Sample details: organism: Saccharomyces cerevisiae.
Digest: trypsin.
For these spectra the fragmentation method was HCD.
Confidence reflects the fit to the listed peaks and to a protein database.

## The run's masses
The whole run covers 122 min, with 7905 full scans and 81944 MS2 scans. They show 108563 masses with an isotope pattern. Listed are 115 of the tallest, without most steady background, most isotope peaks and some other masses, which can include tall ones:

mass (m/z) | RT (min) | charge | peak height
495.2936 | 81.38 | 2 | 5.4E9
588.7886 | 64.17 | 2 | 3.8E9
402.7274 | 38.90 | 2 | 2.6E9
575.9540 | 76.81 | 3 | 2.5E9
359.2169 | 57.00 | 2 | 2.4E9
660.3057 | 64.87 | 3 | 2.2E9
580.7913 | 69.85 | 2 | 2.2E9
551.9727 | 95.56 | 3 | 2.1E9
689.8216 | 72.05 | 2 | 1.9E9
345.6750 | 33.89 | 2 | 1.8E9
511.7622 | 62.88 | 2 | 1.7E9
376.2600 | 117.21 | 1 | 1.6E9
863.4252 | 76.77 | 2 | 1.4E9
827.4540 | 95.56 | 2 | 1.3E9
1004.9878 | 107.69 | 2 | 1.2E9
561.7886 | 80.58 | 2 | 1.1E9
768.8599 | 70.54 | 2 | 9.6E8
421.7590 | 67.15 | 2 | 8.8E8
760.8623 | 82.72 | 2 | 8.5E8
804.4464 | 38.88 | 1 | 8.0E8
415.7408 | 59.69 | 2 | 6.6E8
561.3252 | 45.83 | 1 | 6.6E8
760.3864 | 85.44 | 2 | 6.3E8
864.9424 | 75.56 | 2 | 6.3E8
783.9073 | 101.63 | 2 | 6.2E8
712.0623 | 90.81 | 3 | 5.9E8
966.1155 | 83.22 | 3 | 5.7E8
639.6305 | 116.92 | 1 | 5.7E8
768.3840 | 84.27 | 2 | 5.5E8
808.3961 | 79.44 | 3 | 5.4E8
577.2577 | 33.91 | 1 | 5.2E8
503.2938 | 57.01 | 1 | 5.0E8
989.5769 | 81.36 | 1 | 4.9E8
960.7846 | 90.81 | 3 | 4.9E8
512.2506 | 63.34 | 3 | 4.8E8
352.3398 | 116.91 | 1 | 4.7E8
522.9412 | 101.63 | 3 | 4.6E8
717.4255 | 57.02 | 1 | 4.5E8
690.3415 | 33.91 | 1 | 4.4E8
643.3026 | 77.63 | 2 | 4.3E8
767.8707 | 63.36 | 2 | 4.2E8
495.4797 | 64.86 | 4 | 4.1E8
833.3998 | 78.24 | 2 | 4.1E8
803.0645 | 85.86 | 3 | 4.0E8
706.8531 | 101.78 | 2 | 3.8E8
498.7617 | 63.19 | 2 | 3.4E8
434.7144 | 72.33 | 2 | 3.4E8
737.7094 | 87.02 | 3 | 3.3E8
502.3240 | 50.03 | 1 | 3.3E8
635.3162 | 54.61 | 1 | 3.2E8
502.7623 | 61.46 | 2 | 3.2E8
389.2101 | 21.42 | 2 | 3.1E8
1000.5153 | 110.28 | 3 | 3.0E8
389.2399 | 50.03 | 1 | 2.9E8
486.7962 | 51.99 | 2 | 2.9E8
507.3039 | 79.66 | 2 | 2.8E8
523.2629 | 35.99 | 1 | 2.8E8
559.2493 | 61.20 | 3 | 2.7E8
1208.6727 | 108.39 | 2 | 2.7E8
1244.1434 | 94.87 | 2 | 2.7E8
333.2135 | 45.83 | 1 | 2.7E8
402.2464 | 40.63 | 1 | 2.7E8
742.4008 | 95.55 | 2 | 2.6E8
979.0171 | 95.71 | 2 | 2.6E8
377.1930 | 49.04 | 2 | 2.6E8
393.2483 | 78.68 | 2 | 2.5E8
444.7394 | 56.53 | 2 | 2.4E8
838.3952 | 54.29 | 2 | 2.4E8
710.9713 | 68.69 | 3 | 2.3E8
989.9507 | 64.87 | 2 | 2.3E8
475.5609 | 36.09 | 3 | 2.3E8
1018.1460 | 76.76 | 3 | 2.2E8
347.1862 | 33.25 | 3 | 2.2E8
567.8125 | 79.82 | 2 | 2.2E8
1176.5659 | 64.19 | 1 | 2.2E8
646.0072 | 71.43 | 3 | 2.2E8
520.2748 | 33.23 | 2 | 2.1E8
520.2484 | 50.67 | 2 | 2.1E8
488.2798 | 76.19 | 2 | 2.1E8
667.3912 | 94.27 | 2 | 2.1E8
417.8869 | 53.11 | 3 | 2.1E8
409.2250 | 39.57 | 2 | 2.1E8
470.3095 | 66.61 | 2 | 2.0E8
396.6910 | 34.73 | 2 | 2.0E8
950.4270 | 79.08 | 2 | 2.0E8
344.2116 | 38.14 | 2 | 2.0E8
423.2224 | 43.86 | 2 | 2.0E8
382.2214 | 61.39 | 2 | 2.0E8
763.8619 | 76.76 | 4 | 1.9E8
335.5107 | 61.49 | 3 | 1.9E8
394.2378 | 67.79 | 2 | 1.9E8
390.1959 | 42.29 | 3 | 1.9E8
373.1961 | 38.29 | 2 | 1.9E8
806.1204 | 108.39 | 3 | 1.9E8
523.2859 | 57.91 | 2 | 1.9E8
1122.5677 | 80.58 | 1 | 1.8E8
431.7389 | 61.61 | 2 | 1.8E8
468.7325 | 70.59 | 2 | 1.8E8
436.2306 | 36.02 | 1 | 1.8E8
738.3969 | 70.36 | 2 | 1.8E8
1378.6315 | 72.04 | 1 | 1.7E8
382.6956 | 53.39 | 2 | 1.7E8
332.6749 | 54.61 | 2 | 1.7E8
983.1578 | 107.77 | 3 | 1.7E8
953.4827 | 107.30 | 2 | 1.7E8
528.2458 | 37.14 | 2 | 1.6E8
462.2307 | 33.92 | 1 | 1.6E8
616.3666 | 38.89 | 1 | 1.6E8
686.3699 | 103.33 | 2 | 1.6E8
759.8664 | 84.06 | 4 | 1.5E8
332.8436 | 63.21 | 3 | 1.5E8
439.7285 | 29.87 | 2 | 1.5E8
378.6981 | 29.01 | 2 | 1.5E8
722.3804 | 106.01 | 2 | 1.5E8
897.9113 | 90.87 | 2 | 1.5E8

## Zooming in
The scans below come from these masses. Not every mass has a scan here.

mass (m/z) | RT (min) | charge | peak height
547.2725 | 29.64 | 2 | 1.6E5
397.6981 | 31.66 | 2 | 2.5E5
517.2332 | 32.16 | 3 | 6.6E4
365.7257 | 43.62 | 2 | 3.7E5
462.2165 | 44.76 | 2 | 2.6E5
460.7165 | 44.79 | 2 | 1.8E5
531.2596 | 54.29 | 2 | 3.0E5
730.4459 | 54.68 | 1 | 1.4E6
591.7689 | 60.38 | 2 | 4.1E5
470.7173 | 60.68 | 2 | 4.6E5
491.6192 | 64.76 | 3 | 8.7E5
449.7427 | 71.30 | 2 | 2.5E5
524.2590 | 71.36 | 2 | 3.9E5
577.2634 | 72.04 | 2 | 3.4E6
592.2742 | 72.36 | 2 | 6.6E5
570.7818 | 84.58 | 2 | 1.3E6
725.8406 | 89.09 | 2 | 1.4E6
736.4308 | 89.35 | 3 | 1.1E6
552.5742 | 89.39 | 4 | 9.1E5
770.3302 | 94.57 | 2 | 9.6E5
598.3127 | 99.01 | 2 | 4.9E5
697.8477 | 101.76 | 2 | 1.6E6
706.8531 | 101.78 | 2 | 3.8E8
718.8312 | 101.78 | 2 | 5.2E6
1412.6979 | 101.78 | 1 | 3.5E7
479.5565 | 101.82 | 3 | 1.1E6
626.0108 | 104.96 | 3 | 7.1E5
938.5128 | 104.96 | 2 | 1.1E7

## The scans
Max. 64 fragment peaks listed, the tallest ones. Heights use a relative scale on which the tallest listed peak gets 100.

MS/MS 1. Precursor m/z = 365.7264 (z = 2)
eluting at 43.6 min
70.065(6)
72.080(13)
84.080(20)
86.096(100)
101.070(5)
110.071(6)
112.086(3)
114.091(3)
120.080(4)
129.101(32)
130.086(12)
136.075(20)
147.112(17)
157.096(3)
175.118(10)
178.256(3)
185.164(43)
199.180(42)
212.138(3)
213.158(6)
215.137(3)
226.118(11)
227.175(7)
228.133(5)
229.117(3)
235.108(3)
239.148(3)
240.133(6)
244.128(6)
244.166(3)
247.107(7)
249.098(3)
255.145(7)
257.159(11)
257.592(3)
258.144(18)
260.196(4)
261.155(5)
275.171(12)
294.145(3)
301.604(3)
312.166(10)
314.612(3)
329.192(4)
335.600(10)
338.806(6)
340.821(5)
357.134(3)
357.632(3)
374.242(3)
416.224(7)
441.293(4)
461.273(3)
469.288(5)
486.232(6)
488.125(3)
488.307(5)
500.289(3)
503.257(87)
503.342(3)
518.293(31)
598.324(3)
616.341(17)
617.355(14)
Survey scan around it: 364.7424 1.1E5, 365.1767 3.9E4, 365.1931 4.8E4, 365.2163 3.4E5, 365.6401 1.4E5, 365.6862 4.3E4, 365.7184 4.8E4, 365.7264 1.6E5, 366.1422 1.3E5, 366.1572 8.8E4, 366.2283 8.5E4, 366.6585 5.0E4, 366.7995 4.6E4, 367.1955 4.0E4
Ranked matches:
* LVGSVQK [99%]
Marked peaks:
72.080 Imm-V
84.080 Imm-K-NH3
86.096 Imm-L/I
101.070 Imm-Q
129.101 y(1)-H2O
130.086 y(1)-NH3
147.112 y(1)
185.164 a(2)
213.158 b(2)
226.118 int(VGS-H2O)
244.128 int(VGS)
257.159 y(2)-H2O
258.144 y(2)-NH3
275.171 y(2)
374.242 y(3)
461.273 y(4)
500.289 y(5)-H2O
518.293 y(5)
617.355 y(6)

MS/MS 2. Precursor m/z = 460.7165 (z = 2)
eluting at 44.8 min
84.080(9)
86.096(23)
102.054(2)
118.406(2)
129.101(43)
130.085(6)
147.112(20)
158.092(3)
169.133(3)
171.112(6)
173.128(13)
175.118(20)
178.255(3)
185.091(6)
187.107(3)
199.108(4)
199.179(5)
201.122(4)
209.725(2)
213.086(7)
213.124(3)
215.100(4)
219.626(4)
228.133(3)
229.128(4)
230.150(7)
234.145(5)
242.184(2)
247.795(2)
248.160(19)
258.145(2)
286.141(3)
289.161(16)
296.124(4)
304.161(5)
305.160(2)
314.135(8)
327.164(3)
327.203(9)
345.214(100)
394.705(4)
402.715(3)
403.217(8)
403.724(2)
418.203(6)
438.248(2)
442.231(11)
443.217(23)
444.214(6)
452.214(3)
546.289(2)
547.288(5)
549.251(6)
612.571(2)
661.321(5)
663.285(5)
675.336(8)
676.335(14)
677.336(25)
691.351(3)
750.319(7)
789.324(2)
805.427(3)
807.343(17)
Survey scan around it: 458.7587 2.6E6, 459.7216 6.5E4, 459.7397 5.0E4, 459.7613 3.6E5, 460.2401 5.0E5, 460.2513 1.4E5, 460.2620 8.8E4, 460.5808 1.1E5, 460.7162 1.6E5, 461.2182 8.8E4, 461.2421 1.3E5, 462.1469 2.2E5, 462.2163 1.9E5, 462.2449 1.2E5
Ranked matches:
* LGSNMENR [99%]
Marked peaks:
86.096 Imm-L/I
102.054 Imm-E
158.092 y(1)-NH3
171.112 b(2)
175.118 y(1)
230.150 a(3)
258.145 b(3)
289.161 y(2)
418.203 y(3)
663.285 y(5)
750.319 y(6)
789.324 y(7)-H2O
807.343 y(7)

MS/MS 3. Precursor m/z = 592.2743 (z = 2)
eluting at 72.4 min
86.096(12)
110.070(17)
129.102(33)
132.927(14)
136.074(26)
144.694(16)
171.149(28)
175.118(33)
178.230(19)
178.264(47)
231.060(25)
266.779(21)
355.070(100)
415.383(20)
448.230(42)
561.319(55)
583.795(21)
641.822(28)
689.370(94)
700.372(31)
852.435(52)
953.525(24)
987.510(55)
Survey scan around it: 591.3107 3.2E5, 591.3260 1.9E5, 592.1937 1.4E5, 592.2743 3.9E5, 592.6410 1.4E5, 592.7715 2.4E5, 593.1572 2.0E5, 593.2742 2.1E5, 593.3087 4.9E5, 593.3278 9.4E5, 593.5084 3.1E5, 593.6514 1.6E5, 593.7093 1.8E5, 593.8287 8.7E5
Ranked matches:
* DDTYQLC[+71.0371]VR [90%]
Marked peaks:
86.096 Imm-L/I
136.074 Imm-Y
175.118 y(1)
231.060 b(2)
448.230 y(3)
561.319 y(4)
689.370 y(5)
852.435 y(6)

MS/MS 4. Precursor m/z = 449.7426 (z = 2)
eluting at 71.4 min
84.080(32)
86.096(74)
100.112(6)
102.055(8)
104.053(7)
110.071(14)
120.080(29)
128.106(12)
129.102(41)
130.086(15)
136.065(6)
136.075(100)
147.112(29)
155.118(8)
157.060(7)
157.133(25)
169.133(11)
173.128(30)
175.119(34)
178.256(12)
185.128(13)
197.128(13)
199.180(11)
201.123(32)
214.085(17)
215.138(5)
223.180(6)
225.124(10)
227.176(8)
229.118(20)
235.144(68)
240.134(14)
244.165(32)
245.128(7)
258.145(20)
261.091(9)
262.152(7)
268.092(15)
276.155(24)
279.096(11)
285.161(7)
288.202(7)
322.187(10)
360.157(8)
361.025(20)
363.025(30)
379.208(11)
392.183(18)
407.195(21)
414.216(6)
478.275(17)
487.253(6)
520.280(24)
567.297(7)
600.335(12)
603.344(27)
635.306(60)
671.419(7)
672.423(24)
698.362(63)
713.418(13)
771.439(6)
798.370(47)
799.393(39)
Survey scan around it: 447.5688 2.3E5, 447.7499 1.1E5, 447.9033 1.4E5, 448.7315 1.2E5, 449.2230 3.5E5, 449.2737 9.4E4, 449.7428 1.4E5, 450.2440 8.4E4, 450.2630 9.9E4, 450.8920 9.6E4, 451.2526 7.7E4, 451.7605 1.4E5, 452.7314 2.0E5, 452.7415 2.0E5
Ranked matches:
* VTGYVGFR [99%]
Marked peaks:
120.080 Imm-F
136.075 Imm-Y
173.128 a(2)
175.119 y(1)
201.123 b(2)
240.134 b(3)-H2O
258.145 b(3)
322.187 y(2)
379.208 y(3)
478.275 y(4)
520.280 b(5)
698.362 y(6)

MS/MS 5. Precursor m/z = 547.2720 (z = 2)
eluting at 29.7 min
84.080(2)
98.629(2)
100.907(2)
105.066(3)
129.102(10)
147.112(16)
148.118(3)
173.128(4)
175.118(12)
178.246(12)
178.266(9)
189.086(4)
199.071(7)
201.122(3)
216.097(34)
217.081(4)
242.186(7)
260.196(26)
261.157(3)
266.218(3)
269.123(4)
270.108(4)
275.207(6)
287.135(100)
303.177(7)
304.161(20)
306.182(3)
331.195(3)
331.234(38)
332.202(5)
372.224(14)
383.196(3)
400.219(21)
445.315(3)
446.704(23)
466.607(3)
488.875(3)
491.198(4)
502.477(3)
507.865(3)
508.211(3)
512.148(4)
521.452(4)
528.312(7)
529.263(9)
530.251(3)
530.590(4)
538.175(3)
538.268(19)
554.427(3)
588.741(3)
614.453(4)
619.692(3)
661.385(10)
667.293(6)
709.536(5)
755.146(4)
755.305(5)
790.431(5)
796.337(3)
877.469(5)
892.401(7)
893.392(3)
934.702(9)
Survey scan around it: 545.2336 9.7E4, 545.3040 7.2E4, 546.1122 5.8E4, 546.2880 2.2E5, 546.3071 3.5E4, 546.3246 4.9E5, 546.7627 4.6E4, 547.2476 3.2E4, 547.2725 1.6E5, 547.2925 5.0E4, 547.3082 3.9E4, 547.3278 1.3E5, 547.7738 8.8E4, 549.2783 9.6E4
Ranked matches:
* ESSESEAVKK [90%]
Marked peaks:
84.080 Imm-K-NH3
129.102 y(1)-H2O
147.112 y(1)
189.086 a(2)
199.071 b(2)-H2O
217.081 b(2)
275.207 y(2)
331.195 y(6)++
445.315 y(4)
538.268 prec-H2O++
661.385 y(6)
790.431 y(7)
877.469 y(8)

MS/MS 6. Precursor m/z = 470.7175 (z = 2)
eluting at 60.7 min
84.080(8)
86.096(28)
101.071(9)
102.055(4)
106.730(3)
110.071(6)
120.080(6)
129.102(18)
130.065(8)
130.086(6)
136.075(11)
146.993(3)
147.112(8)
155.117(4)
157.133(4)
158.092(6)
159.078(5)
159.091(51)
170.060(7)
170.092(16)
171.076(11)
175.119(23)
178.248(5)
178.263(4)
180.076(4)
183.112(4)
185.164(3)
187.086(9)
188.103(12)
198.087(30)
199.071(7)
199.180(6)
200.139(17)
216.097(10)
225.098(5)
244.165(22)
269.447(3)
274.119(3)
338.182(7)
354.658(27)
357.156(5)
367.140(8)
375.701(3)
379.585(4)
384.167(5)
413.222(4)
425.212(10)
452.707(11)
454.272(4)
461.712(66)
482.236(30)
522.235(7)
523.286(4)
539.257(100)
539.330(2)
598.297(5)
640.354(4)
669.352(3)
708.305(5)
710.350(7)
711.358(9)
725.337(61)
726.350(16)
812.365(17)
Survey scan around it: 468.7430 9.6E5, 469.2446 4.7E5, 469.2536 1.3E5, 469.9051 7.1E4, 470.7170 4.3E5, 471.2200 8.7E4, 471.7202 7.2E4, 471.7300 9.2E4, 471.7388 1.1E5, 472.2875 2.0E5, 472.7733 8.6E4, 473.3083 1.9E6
Ranked matches:
* QSWGGSYR [99%]
Marked peaks:
101.071 a(1)
136.075 Imm-Y
158.092 y(1)-NH3
159.091 Imm-W
175.119 y(1)
188.103 a(2)
198.087 b(2)-H2O
199.071 b(2)-NH3
216.097 b(2)
274.119 int(SW)
338.182 y(2)
354.658 y(6)-NH3++
384.167 b(3)-H2O
425.212 y(3)
461.712 prec-H2O++
482.236 y(4)
522.235 y(5)-NH3
539.257 y(5)
708.305 y(6)-NH3
725.337 y(6)
812.365 y(7)

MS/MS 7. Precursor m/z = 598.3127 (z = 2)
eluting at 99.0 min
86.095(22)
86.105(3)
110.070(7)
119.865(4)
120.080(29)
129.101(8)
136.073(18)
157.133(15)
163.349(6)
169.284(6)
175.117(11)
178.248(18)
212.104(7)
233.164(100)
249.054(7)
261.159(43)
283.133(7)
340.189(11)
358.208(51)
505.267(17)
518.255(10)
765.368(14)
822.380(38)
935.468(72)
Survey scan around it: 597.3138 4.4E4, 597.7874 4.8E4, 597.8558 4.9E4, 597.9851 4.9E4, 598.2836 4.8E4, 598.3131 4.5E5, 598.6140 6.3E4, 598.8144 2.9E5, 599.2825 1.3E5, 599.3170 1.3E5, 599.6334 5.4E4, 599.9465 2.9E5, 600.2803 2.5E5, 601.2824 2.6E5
Ranked matches:
* FILGMEFPNK [99%]
Marked peaks:
86.095 Imm-L/I
120.080 Imm-F
129.101 y(1)-H2O
212.104 int(PN)
233.164 a(2)
261.159 b(2)
358.208 y(3)
822.380 y(7)
935.468 b(8)

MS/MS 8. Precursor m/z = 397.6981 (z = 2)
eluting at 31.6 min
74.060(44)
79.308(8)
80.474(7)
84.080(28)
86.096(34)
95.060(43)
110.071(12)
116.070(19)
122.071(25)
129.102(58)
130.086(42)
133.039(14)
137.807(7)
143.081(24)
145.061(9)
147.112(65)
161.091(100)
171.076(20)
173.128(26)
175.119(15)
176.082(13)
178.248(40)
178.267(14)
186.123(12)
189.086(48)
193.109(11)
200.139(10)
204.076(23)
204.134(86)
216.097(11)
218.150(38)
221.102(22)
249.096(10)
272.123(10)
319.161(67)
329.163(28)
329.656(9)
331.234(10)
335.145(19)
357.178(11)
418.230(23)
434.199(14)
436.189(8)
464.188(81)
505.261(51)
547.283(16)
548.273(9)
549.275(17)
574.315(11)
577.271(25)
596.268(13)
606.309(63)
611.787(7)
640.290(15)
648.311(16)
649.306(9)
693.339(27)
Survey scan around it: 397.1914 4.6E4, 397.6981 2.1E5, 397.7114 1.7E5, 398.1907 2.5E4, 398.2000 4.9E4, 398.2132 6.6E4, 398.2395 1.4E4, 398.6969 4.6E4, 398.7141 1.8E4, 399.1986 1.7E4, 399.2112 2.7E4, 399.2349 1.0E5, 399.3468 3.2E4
Ranked matches:
* TSTSVDGK [99%]
Marked peaks:
74.060 a(1)
84.080 Imm-K-NH3
129.102 y(1)-H2O
130.086 y(1)-NH3
147.112 y(1)
161.091 a(2)
171.076 b(2)-H2O
186.123 y(2)-H2O
189.086 b(2)
204.134 y(2)
272.123 b(3)-H2O
319.161 y(3)
418.230 y(4)
505.261 y(5)
606.309 y(6)
693.339 y(7)

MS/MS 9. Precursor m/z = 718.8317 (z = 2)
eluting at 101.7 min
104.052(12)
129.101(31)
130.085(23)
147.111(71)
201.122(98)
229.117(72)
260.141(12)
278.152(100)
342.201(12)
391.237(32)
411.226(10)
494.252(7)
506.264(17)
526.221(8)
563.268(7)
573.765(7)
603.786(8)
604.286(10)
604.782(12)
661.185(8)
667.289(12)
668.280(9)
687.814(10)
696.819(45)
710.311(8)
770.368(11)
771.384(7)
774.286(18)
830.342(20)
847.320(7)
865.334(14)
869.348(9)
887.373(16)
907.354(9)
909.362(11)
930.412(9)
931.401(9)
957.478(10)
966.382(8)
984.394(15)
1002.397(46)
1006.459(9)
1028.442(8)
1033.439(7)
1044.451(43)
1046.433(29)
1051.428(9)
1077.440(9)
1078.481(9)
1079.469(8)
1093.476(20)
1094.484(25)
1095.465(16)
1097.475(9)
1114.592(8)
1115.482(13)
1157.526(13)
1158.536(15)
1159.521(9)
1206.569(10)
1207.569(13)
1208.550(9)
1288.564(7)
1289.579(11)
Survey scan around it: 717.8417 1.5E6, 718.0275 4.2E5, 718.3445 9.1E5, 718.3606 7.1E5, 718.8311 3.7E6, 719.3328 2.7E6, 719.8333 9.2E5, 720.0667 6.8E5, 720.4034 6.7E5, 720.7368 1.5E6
Ranked matches:
* DILSVDYTDIMK, carrying an aluminium ion in place of three protons (+23.958 Da) at an undetermined site [90%]
Marked peaks:
104.052 Imm-M
129.101 y(1)-H2O
130.085 y(1)-NH3
147.111 y(1)
201.122 a(2)
229.117 b(2)
260.141 y(2)-H2O
278.152 y(2)
342.201 b(3)
391.237 y(3)
411.226 b(4)-H2O
506.264 y(4)
604.782 y(10)++
667.289 b(6)
710.311 prec-NH3++
770.368 y(6)
830.342 b(7)
909.362 y(7)
931.401 b(8)
1046.433 b(9)
1077.440 y(9)-H2O
1095.465 y(9)
1159.521 b(10)
1208.550 y(10)

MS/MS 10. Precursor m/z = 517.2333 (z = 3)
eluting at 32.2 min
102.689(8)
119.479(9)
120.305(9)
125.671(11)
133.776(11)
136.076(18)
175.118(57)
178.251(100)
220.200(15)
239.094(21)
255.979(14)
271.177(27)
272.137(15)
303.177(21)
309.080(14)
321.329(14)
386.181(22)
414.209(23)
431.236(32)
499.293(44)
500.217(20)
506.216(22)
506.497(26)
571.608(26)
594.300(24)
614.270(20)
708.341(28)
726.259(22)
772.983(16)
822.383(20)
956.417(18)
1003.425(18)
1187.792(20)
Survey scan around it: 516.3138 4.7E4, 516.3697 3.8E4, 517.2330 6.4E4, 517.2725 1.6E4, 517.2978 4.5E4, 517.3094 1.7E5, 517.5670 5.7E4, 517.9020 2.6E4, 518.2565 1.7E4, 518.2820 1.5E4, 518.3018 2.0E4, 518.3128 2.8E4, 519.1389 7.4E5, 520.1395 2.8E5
Ranked matches:
* RDNNNNNNYQQR [99%]
Marked peaks:
136.076 Imm-Y
175.118 y(1)
272.137 b(2)
303.177 y(2)
386.181 b(3)
414.209 y(3)-NH3
431.236 y(3)
500.217 b(4)
594.300 y(4)
614.270 b(5)
708.341 y(5)
822.383 y(6)

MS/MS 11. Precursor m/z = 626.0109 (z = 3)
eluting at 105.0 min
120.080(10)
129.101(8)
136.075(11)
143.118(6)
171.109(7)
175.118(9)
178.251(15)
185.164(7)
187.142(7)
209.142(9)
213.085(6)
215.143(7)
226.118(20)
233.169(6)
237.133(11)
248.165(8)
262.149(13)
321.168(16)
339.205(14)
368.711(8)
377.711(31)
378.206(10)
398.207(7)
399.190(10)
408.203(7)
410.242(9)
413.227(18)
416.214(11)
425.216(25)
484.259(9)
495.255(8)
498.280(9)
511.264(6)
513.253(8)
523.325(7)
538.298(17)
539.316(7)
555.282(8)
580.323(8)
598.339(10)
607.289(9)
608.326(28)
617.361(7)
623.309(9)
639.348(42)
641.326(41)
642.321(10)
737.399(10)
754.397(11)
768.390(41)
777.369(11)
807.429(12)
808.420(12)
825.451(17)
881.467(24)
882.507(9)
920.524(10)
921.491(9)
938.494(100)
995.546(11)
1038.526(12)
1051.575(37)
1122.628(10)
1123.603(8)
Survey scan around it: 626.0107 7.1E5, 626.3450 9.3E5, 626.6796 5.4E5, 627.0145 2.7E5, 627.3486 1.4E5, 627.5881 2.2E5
Ranked matches:
* QSVTPQLALGLETLYSR [99%]
Marked peaks:
136.075 Imm-Y
175.118 y(1)
226.118 int(PQ)
262.149 y(2)
339.205 int(PQL)
398.207 b(4)-H2O
399.190 b(4)-NH3
410.242 int(PQLA)
416.214 b(4)
425.216 y(3)
495.255 b(5)-H2O
523.325 int(PQLAL)
538.298 y(4)
623.309 b(6)-H2O
639.348 y(5)
641.326 b(6)
754.397 b(7)
768.390 y(6)
807.429 b(8)-H2O
808.420 b(8)-NH3
825.451 b(8)
881.467 y(7)
920.524 b(9)-H2O
921.491 b(9)-NH3
938.494 y(8)
995.546 b(10)
1051.575 y(9)
1122.628 y(10)

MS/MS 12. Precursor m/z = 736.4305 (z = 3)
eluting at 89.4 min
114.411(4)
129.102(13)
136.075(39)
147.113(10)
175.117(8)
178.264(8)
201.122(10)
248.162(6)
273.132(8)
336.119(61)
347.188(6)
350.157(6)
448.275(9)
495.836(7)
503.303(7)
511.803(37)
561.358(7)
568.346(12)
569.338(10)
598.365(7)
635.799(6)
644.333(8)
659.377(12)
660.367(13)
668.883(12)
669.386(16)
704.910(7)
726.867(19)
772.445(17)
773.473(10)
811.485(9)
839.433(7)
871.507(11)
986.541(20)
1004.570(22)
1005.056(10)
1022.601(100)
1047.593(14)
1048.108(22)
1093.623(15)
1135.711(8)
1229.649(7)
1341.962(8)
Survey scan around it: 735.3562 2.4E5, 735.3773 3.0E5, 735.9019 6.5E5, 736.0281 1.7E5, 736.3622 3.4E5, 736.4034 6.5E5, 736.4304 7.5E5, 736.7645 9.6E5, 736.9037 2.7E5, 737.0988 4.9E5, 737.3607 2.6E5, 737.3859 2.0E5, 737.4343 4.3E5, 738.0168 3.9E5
Ranked matches:
* ISLQRPLGLDKDVLLQAAEK [99%]
Marked peaks:
129.102 y(1)-H2O
147.113 y(1)
201.122 b(2)
347.188 y(3)
598.365 b(5)
659.377 y(6)
660.367 b(12)-NH3++
668.883 b(12)++
669.386 b(12)++ 13C
772.445 y(7)
871.507 y(8)
986.541 y(9)
1047.593 y(19)++
1093.623 b(10)
1229.649 y(11)

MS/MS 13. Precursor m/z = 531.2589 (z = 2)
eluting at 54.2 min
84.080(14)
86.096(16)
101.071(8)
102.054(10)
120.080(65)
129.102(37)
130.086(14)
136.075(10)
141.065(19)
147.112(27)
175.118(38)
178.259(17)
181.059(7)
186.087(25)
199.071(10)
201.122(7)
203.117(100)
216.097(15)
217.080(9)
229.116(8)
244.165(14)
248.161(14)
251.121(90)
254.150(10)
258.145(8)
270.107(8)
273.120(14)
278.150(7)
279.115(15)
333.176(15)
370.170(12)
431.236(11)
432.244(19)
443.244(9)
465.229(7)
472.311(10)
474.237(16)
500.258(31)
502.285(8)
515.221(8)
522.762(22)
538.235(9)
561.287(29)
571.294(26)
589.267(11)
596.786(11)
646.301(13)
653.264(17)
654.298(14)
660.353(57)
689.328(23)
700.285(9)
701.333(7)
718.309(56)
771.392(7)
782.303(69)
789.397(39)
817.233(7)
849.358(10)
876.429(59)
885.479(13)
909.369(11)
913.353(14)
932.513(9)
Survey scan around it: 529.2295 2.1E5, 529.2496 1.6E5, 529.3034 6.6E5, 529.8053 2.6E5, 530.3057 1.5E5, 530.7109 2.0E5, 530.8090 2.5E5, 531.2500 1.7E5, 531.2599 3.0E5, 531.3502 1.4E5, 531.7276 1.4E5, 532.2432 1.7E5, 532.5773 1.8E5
Ranked matches:
* GGASEVEVGEK [99%]
Marked peaks:
84.080 Imm-K-NH3
102.054 Imm-E
129.102 y(1)-H2O
130.086 y(1)-NH3
147.112 y(1)
186.087 b(3)
216.097 int(GAS)
258.145 y(2)-H2O
273.120 b(4)
333.176 y(3)
432.244 y(4)
465.229 y(9)-H2O++
474.237 y(9)++
561.287 y(5)
660.353 y(6)
771.392 y(7)-H2O
789.397 y(7)
876.429 y(8)

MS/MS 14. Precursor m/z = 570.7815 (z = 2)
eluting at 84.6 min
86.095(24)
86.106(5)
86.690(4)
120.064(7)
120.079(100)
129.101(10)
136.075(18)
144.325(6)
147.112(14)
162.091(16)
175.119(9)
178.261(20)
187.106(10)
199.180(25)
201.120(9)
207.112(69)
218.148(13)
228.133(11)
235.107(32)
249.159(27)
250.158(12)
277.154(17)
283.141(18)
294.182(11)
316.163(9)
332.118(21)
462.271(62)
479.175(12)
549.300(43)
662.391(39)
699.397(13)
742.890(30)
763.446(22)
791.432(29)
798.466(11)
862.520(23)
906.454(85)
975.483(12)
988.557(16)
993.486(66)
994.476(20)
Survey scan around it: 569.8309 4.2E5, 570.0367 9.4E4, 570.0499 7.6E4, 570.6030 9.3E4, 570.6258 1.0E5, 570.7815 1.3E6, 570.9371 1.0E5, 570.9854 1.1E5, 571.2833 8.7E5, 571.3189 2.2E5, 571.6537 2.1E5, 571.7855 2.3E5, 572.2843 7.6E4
Ranked matches:
* FSDELSPFAK [99%]
Marked peaks:
86.095 Imm-L/I
120.079 Imm-F
129.101 y(1)-H2O
147.112 y(1)
201.120 y(2)-NH3
207.112 a(2)
218.148 y(2)
235.107 b(2)
316.163 int(PFA)
332.118 b(3)-H2O
462.271 y(4)
479.175 b(4)
549.300 y(5)
662.391 y(6)
791.432 y(7)
906.454 y(8)
975.483 y(9)-H2O
993.486 y(9)

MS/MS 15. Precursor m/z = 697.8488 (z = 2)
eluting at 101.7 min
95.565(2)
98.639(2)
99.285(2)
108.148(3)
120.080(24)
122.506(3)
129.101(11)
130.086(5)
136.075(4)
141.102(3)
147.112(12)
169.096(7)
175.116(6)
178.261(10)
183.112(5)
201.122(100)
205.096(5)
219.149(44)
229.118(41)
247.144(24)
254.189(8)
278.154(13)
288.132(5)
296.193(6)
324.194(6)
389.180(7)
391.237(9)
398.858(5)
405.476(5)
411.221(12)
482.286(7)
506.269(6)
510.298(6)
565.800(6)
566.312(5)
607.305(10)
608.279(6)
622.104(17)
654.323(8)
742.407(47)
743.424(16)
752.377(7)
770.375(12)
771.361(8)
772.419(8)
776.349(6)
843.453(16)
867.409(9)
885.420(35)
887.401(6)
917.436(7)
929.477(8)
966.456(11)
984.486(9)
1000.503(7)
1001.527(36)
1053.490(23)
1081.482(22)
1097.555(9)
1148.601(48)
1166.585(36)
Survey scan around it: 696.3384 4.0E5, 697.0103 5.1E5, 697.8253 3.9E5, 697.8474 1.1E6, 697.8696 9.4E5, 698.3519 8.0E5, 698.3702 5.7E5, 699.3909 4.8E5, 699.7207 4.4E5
Compared with scan 9, the neutral mass is about 41.97 Da lighter. The peaks in common include scan 9's b(2), y(1), y(2), y(3), y(4) and y(6). Moved by the same mass: scan 9's y(7) to 867.409, y(9) to 1053.490, y(10) to 1166.585.
Ranked matches:
* DILSVD(-h2o)YTDIMK [65%]
* DILS(-h2o)VDYTDIMK [20%]
Marked peaks for the first candidate:
129.101 y(1)-H2O
130.086 y(1)-NH3
136.075 Imm-Y
147.112 y(1)
201.122 a(2)
229.118 b(2)
278.154 y(2)
324.194 b(3)-H2O
391.237 y(3)
411.221 b(4)-H2O
506.269 y(4)
510.298 b(5)-H2O
607.305 y(5)
752.377 y(6)-H2O
770.375 y(6)
867.409 y(7)
966.456 y(8)
1053.490 y(9)
1166.585 y(10)

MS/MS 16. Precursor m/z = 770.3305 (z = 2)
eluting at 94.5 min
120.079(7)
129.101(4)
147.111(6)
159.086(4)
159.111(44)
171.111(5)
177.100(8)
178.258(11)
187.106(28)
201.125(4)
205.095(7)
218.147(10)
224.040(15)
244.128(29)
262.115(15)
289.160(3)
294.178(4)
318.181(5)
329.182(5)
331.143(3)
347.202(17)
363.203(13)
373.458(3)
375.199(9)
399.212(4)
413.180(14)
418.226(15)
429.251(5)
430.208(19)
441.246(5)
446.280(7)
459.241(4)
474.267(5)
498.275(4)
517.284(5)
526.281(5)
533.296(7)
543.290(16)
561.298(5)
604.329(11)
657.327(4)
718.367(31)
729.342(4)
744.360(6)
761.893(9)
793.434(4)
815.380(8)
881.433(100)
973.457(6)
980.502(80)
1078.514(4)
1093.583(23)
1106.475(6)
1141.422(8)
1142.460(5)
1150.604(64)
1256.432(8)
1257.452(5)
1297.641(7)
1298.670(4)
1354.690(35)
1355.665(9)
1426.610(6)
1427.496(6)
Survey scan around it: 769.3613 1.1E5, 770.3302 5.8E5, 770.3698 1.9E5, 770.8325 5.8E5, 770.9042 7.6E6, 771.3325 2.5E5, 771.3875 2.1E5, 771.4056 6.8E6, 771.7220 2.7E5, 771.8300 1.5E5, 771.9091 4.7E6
Ranked matches: unassigned

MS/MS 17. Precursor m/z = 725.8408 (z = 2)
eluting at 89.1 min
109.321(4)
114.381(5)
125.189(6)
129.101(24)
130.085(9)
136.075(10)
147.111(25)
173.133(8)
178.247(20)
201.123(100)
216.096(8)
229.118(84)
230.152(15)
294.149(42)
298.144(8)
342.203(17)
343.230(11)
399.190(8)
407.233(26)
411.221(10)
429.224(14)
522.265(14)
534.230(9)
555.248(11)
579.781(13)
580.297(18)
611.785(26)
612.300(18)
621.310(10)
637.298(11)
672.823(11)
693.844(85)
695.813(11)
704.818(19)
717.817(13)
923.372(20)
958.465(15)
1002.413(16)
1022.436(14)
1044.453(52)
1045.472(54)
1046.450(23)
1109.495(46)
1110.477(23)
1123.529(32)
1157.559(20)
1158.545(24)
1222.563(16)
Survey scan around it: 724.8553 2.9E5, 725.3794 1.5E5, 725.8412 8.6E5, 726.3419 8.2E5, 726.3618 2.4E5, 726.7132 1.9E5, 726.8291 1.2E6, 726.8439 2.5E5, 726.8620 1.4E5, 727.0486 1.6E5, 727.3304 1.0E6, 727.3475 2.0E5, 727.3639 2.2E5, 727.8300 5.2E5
Against scan 9, this peptide measures about 14.02 Da heavier. Shared peaks include that scan's b(2), b(3) and y(1). Shifted by that mass, divided by the ion's charge: that scan's y(7) to 923.372, y(9) to 1109.495, y(10) to 1222.563, y(10)++ to 611.785.
Ranked matches:
* DILSVDYTDIM(ox)K plus a sodium ion in place of a proton (+21.982 Da), site not determined [90%]
Marked peaks:
129.101 y(1)-H2O
130.085 y(1)-NH3
136.075 Imm-Y
147.111 y(1)
201.123 a(2)
229.118 b(2)
230.152 y(2)-CH4SO
294.149 y(2)
342.203 b(3)
407.233 y(3)
411.221 b(4)-H2O
522.265 y(4)
555.248 y(9)++
611.785 y(10)++
693.844 prec-CH4SO++
923.372 y(7)
1022.436 y(8)
1044.453 b(9)
1109.495 y(9)
1222.563 y(10)

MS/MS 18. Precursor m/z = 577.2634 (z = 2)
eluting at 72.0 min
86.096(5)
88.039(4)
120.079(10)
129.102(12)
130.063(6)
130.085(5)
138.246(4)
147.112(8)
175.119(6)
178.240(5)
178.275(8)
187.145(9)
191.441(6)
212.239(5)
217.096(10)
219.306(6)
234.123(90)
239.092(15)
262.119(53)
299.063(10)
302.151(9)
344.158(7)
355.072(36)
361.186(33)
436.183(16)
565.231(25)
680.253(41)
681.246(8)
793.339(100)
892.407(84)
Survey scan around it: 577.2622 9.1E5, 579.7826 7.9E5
Ranked matches:
* NFVIDEC[+71.0371]DK [90%]
Marked peaks:
86.096 Imm-L/I
88.039 Imm-D
120.079 Imm-F
129.102 y(1)-H2O
130.085 y(1)-NH3
147.112 y(1)
234.123 a(2)
262.119 b(2)
344.158 b(3)-NH3
361.186 b(3)
436.183 y(3)
565.231 y(4)
680.253 y(5)
793.339 y(6)
892.407 y(7)

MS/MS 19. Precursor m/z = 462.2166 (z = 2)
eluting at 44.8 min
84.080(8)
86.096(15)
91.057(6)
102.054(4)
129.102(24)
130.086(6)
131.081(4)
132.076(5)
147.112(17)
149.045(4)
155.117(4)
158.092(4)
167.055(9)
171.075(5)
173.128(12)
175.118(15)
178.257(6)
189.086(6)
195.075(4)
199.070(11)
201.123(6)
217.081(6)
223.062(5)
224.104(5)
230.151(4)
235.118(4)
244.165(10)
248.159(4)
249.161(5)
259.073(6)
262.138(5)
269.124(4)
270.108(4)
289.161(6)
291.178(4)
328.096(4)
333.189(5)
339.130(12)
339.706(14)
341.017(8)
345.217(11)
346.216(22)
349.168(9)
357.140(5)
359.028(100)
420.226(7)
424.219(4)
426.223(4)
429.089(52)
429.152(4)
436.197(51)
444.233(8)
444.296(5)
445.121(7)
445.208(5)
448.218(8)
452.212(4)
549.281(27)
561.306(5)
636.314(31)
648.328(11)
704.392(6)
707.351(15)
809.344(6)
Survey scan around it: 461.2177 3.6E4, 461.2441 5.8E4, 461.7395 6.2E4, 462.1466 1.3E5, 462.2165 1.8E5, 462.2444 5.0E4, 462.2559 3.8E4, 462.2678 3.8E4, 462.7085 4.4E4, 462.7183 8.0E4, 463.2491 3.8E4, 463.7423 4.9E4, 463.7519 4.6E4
Ranked matches:
* ESASISC[+71.0371]R [90%]
Marked peaks:
86.096 Imm-L/I
102.054 a(1)
158.092 y(1)-NH3
175.118 y(1)
189.086 a(2)
199.070 b(2)-H2O
217.081 b(2)
270.108 b(3)-H2O
349.168 y(2)
357.140 b(4)-H2O
436.197 y(3)
549.281 y(4)
636.314 y(5)
707.351 y(6)

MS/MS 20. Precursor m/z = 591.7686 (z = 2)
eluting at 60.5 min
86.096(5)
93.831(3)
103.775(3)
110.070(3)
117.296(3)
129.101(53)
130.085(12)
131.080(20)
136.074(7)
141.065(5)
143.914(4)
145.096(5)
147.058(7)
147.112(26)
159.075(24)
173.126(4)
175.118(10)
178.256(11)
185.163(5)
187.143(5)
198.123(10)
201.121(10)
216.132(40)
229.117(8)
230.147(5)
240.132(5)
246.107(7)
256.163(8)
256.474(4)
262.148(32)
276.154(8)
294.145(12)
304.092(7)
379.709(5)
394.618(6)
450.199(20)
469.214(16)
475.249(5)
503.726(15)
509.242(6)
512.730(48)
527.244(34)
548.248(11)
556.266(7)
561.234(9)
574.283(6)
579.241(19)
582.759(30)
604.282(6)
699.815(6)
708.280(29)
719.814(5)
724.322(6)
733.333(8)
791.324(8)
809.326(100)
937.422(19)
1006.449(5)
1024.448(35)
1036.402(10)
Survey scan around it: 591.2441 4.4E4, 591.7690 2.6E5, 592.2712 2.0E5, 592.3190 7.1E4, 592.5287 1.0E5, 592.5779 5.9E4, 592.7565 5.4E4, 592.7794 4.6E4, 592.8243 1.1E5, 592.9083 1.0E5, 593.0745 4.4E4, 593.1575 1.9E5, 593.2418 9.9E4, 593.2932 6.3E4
Ranked matches:
* SASKTEEC[+71.0371]EK [90%]
Marked peaks:
129.101 y(1)-H2O
130.085 y(1)-NH3
131.080 a(2)
141.065 b(2)-H2O
147.112 y(1)
159.075 b(2)
198.123 int(SK-H2O)
216.132 int(SK)
230.147 int(KT)
246.107 b(3)
276.154 y(2)
304.092 int(EC[+71.0371])
450.199 y(3)
469.214 y(7)++
475.249 b(5)
503.726 y(8)-H2O++
512.730 y(8)++
548.248 y(9)++
561.234 y(4)-H2O
579.241 y(4)
582.759 prec-H2O++
604.282 b(6)
708.280 y(5)
733.333 b(7)
791.324 y(6)-H2O
809.326 y(6)
937.422 y(7)
1006.449 y(8)-H2O
1024.448 y(8)
1036.402 b(9)

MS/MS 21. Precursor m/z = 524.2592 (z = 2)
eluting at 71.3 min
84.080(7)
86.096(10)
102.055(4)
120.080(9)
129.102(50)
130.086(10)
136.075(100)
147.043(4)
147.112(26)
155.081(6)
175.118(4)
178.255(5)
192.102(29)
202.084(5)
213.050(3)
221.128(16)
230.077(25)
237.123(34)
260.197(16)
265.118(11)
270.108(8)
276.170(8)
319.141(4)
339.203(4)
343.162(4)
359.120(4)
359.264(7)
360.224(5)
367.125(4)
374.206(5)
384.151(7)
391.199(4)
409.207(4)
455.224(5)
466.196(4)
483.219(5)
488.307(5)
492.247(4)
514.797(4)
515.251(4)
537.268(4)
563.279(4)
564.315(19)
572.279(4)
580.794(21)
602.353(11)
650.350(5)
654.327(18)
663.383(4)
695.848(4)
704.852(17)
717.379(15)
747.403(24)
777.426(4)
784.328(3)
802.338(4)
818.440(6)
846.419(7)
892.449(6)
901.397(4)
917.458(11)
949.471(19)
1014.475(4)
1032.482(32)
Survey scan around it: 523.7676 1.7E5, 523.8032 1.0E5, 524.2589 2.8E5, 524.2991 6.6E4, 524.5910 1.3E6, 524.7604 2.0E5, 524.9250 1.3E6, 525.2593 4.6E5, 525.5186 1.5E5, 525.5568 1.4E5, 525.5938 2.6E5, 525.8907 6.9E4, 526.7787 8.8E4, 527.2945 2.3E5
Ranked matches:
* DNAPLQFDK [99%]
Marked peaks:
84.080 Imm-K-NH3
86.096 Imm-L/I
120.080 Imm-F
129.102 y(1)-H2O
130.086 y(1)-NH3
147.112 y(1)
202.084 a(2)
213.050 b(2)-NH3
230.077 b(2)
339.203 int(PLQ)
374.206 y(6)++
391.199 y(3)-H2O
409.207 y(3)
515.251 prec-H2O++
537.268 y(4)
650.350 y(5)
747.403 y(6)
818.440 y(7)
901.397 b(8)

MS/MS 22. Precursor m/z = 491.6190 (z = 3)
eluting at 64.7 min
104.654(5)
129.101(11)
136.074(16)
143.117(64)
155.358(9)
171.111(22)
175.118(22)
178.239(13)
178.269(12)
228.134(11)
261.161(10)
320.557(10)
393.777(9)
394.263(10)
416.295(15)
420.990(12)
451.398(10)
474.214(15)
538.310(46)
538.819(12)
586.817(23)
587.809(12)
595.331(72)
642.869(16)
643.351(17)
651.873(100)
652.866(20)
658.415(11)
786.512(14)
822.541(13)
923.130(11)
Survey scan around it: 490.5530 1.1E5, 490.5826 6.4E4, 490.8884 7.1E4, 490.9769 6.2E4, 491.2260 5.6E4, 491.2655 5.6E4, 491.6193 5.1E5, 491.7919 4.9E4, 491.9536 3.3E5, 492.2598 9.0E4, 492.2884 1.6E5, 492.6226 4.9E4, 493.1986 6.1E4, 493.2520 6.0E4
Ranked matches:
* GLLNSSDKEIIKR [99%]
Marked peaks:
143.117 a(2)
171.111 b(2)
175.118 y(1)
228.134 int(LN)
416.295 y(3)
538.310 y(9)++
586.817 y(10)-NH3++
595.331 y(10)++
642.869 y(11)-H2O++
643.351 y(11)-NH3++
651.873 y(11)++
658.415 y(5)
786.512 y(6)

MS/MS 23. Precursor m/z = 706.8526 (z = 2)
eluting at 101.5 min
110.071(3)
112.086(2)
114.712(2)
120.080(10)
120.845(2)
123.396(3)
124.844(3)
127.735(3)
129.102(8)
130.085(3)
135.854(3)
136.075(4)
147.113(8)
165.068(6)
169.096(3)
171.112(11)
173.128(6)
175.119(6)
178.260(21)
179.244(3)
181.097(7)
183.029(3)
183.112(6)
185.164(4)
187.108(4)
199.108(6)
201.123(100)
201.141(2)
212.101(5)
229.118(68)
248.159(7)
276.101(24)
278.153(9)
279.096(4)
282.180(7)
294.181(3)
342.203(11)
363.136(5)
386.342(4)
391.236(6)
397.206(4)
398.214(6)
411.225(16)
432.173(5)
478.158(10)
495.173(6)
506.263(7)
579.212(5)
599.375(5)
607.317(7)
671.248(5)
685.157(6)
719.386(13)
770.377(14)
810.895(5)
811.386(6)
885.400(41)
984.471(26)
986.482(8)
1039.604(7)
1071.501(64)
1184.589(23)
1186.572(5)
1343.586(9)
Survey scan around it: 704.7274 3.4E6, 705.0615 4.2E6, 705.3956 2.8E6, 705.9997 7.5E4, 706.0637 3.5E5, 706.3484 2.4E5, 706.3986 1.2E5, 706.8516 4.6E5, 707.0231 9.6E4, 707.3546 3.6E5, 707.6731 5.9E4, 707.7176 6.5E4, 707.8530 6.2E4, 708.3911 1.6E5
Against scan 9, this peptide measures about 23.96 Da lighter. Shared peaks include that scan's b(2), b(3), y(1), y(2), y(3), y(4) and y(6). Shifted by that mass: scan 9's y(7) to 885.400, y(9) to 1071.501, y(10) to 1184.589.
Ranked matches:
* DILSVDYTDIMK [99%]
Marked peaks:
129.102 y(1)-H2O
130.085 y(1)-NH3
136.075 Imm-Y
147.113 y(1)
169.096 int(SV-H2O)
187.108 int(SV)
201.123 a(2)
229.118 b(2)
278.153 y(2)
279.096 int(DY)
342.203 b(3)
391.236 y(3)
411.225 b(4)-H2O
495.173 int(DYTD)
506.263 y(4)
607.317 y(5)
770.377 y(6)
885.400 y(7)
984.471 y(8)
1071.501 y(9)
1184.589 y(10)

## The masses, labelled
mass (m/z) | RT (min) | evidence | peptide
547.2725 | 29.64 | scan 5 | ESSESEAVKK
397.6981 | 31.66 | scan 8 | TSTSVDGK
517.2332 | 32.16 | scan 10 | RDNNNNNNYQQR
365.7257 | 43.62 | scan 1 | LVGSVQK
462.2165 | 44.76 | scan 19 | ESASISC[+71.0371]R
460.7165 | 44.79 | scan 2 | LGSNMENR
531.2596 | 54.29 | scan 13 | GGASEVEVGEK
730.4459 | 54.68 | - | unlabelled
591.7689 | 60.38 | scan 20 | SASKTEEC[+71.0371]EK
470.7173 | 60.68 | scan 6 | QSWGGSYR
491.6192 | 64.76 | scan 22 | GLLNSSDKEIIKR
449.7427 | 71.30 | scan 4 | VTGYVGFR
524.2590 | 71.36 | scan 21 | DNAPLQFDK
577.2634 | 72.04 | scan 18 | NFVIDEC[+71.0371]DK
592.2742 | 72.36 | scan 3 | DDTYQLC[+71.0371]VR
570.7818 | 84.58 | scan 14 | FSDELSPFAK
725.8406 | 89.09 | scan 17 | DILSVDYTDIM(ox)K with a sodium ion in place of a proton (+21.982 Da) (unlocalised)
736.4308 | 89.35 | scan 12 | ISLQRPLGLDKDVLLQAAEK
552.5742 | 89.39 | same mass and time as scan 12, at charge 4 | ISLQRPLGLDKDVLLQAAEK
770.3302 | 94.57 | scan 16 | unlabelled
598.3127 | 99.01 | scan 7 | FILGMEFPNK
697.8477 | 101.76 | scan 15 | DILSVD(-h2o)YTDIMK (site uncertain)
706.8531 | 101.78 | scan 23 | DILSVDYTDIMK
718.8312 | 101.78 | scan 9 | DILSVDYTDIMK plus an aluminium ion in place of three protons (+23.958 Da), site not determined
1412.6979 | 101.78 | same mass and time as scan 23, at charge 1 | DILSVDYTDIMK
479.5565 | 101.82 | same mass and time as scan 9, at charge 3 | DILSVDYTDIMK, carrying an aluminium ion in place of three protons (+23.958 Da) at an undetermined site
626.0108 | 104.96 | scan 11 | QSVTPQLALGLETLYSR
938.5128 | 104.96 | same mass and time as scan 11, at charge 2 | QSVTPQLALGLETLYSR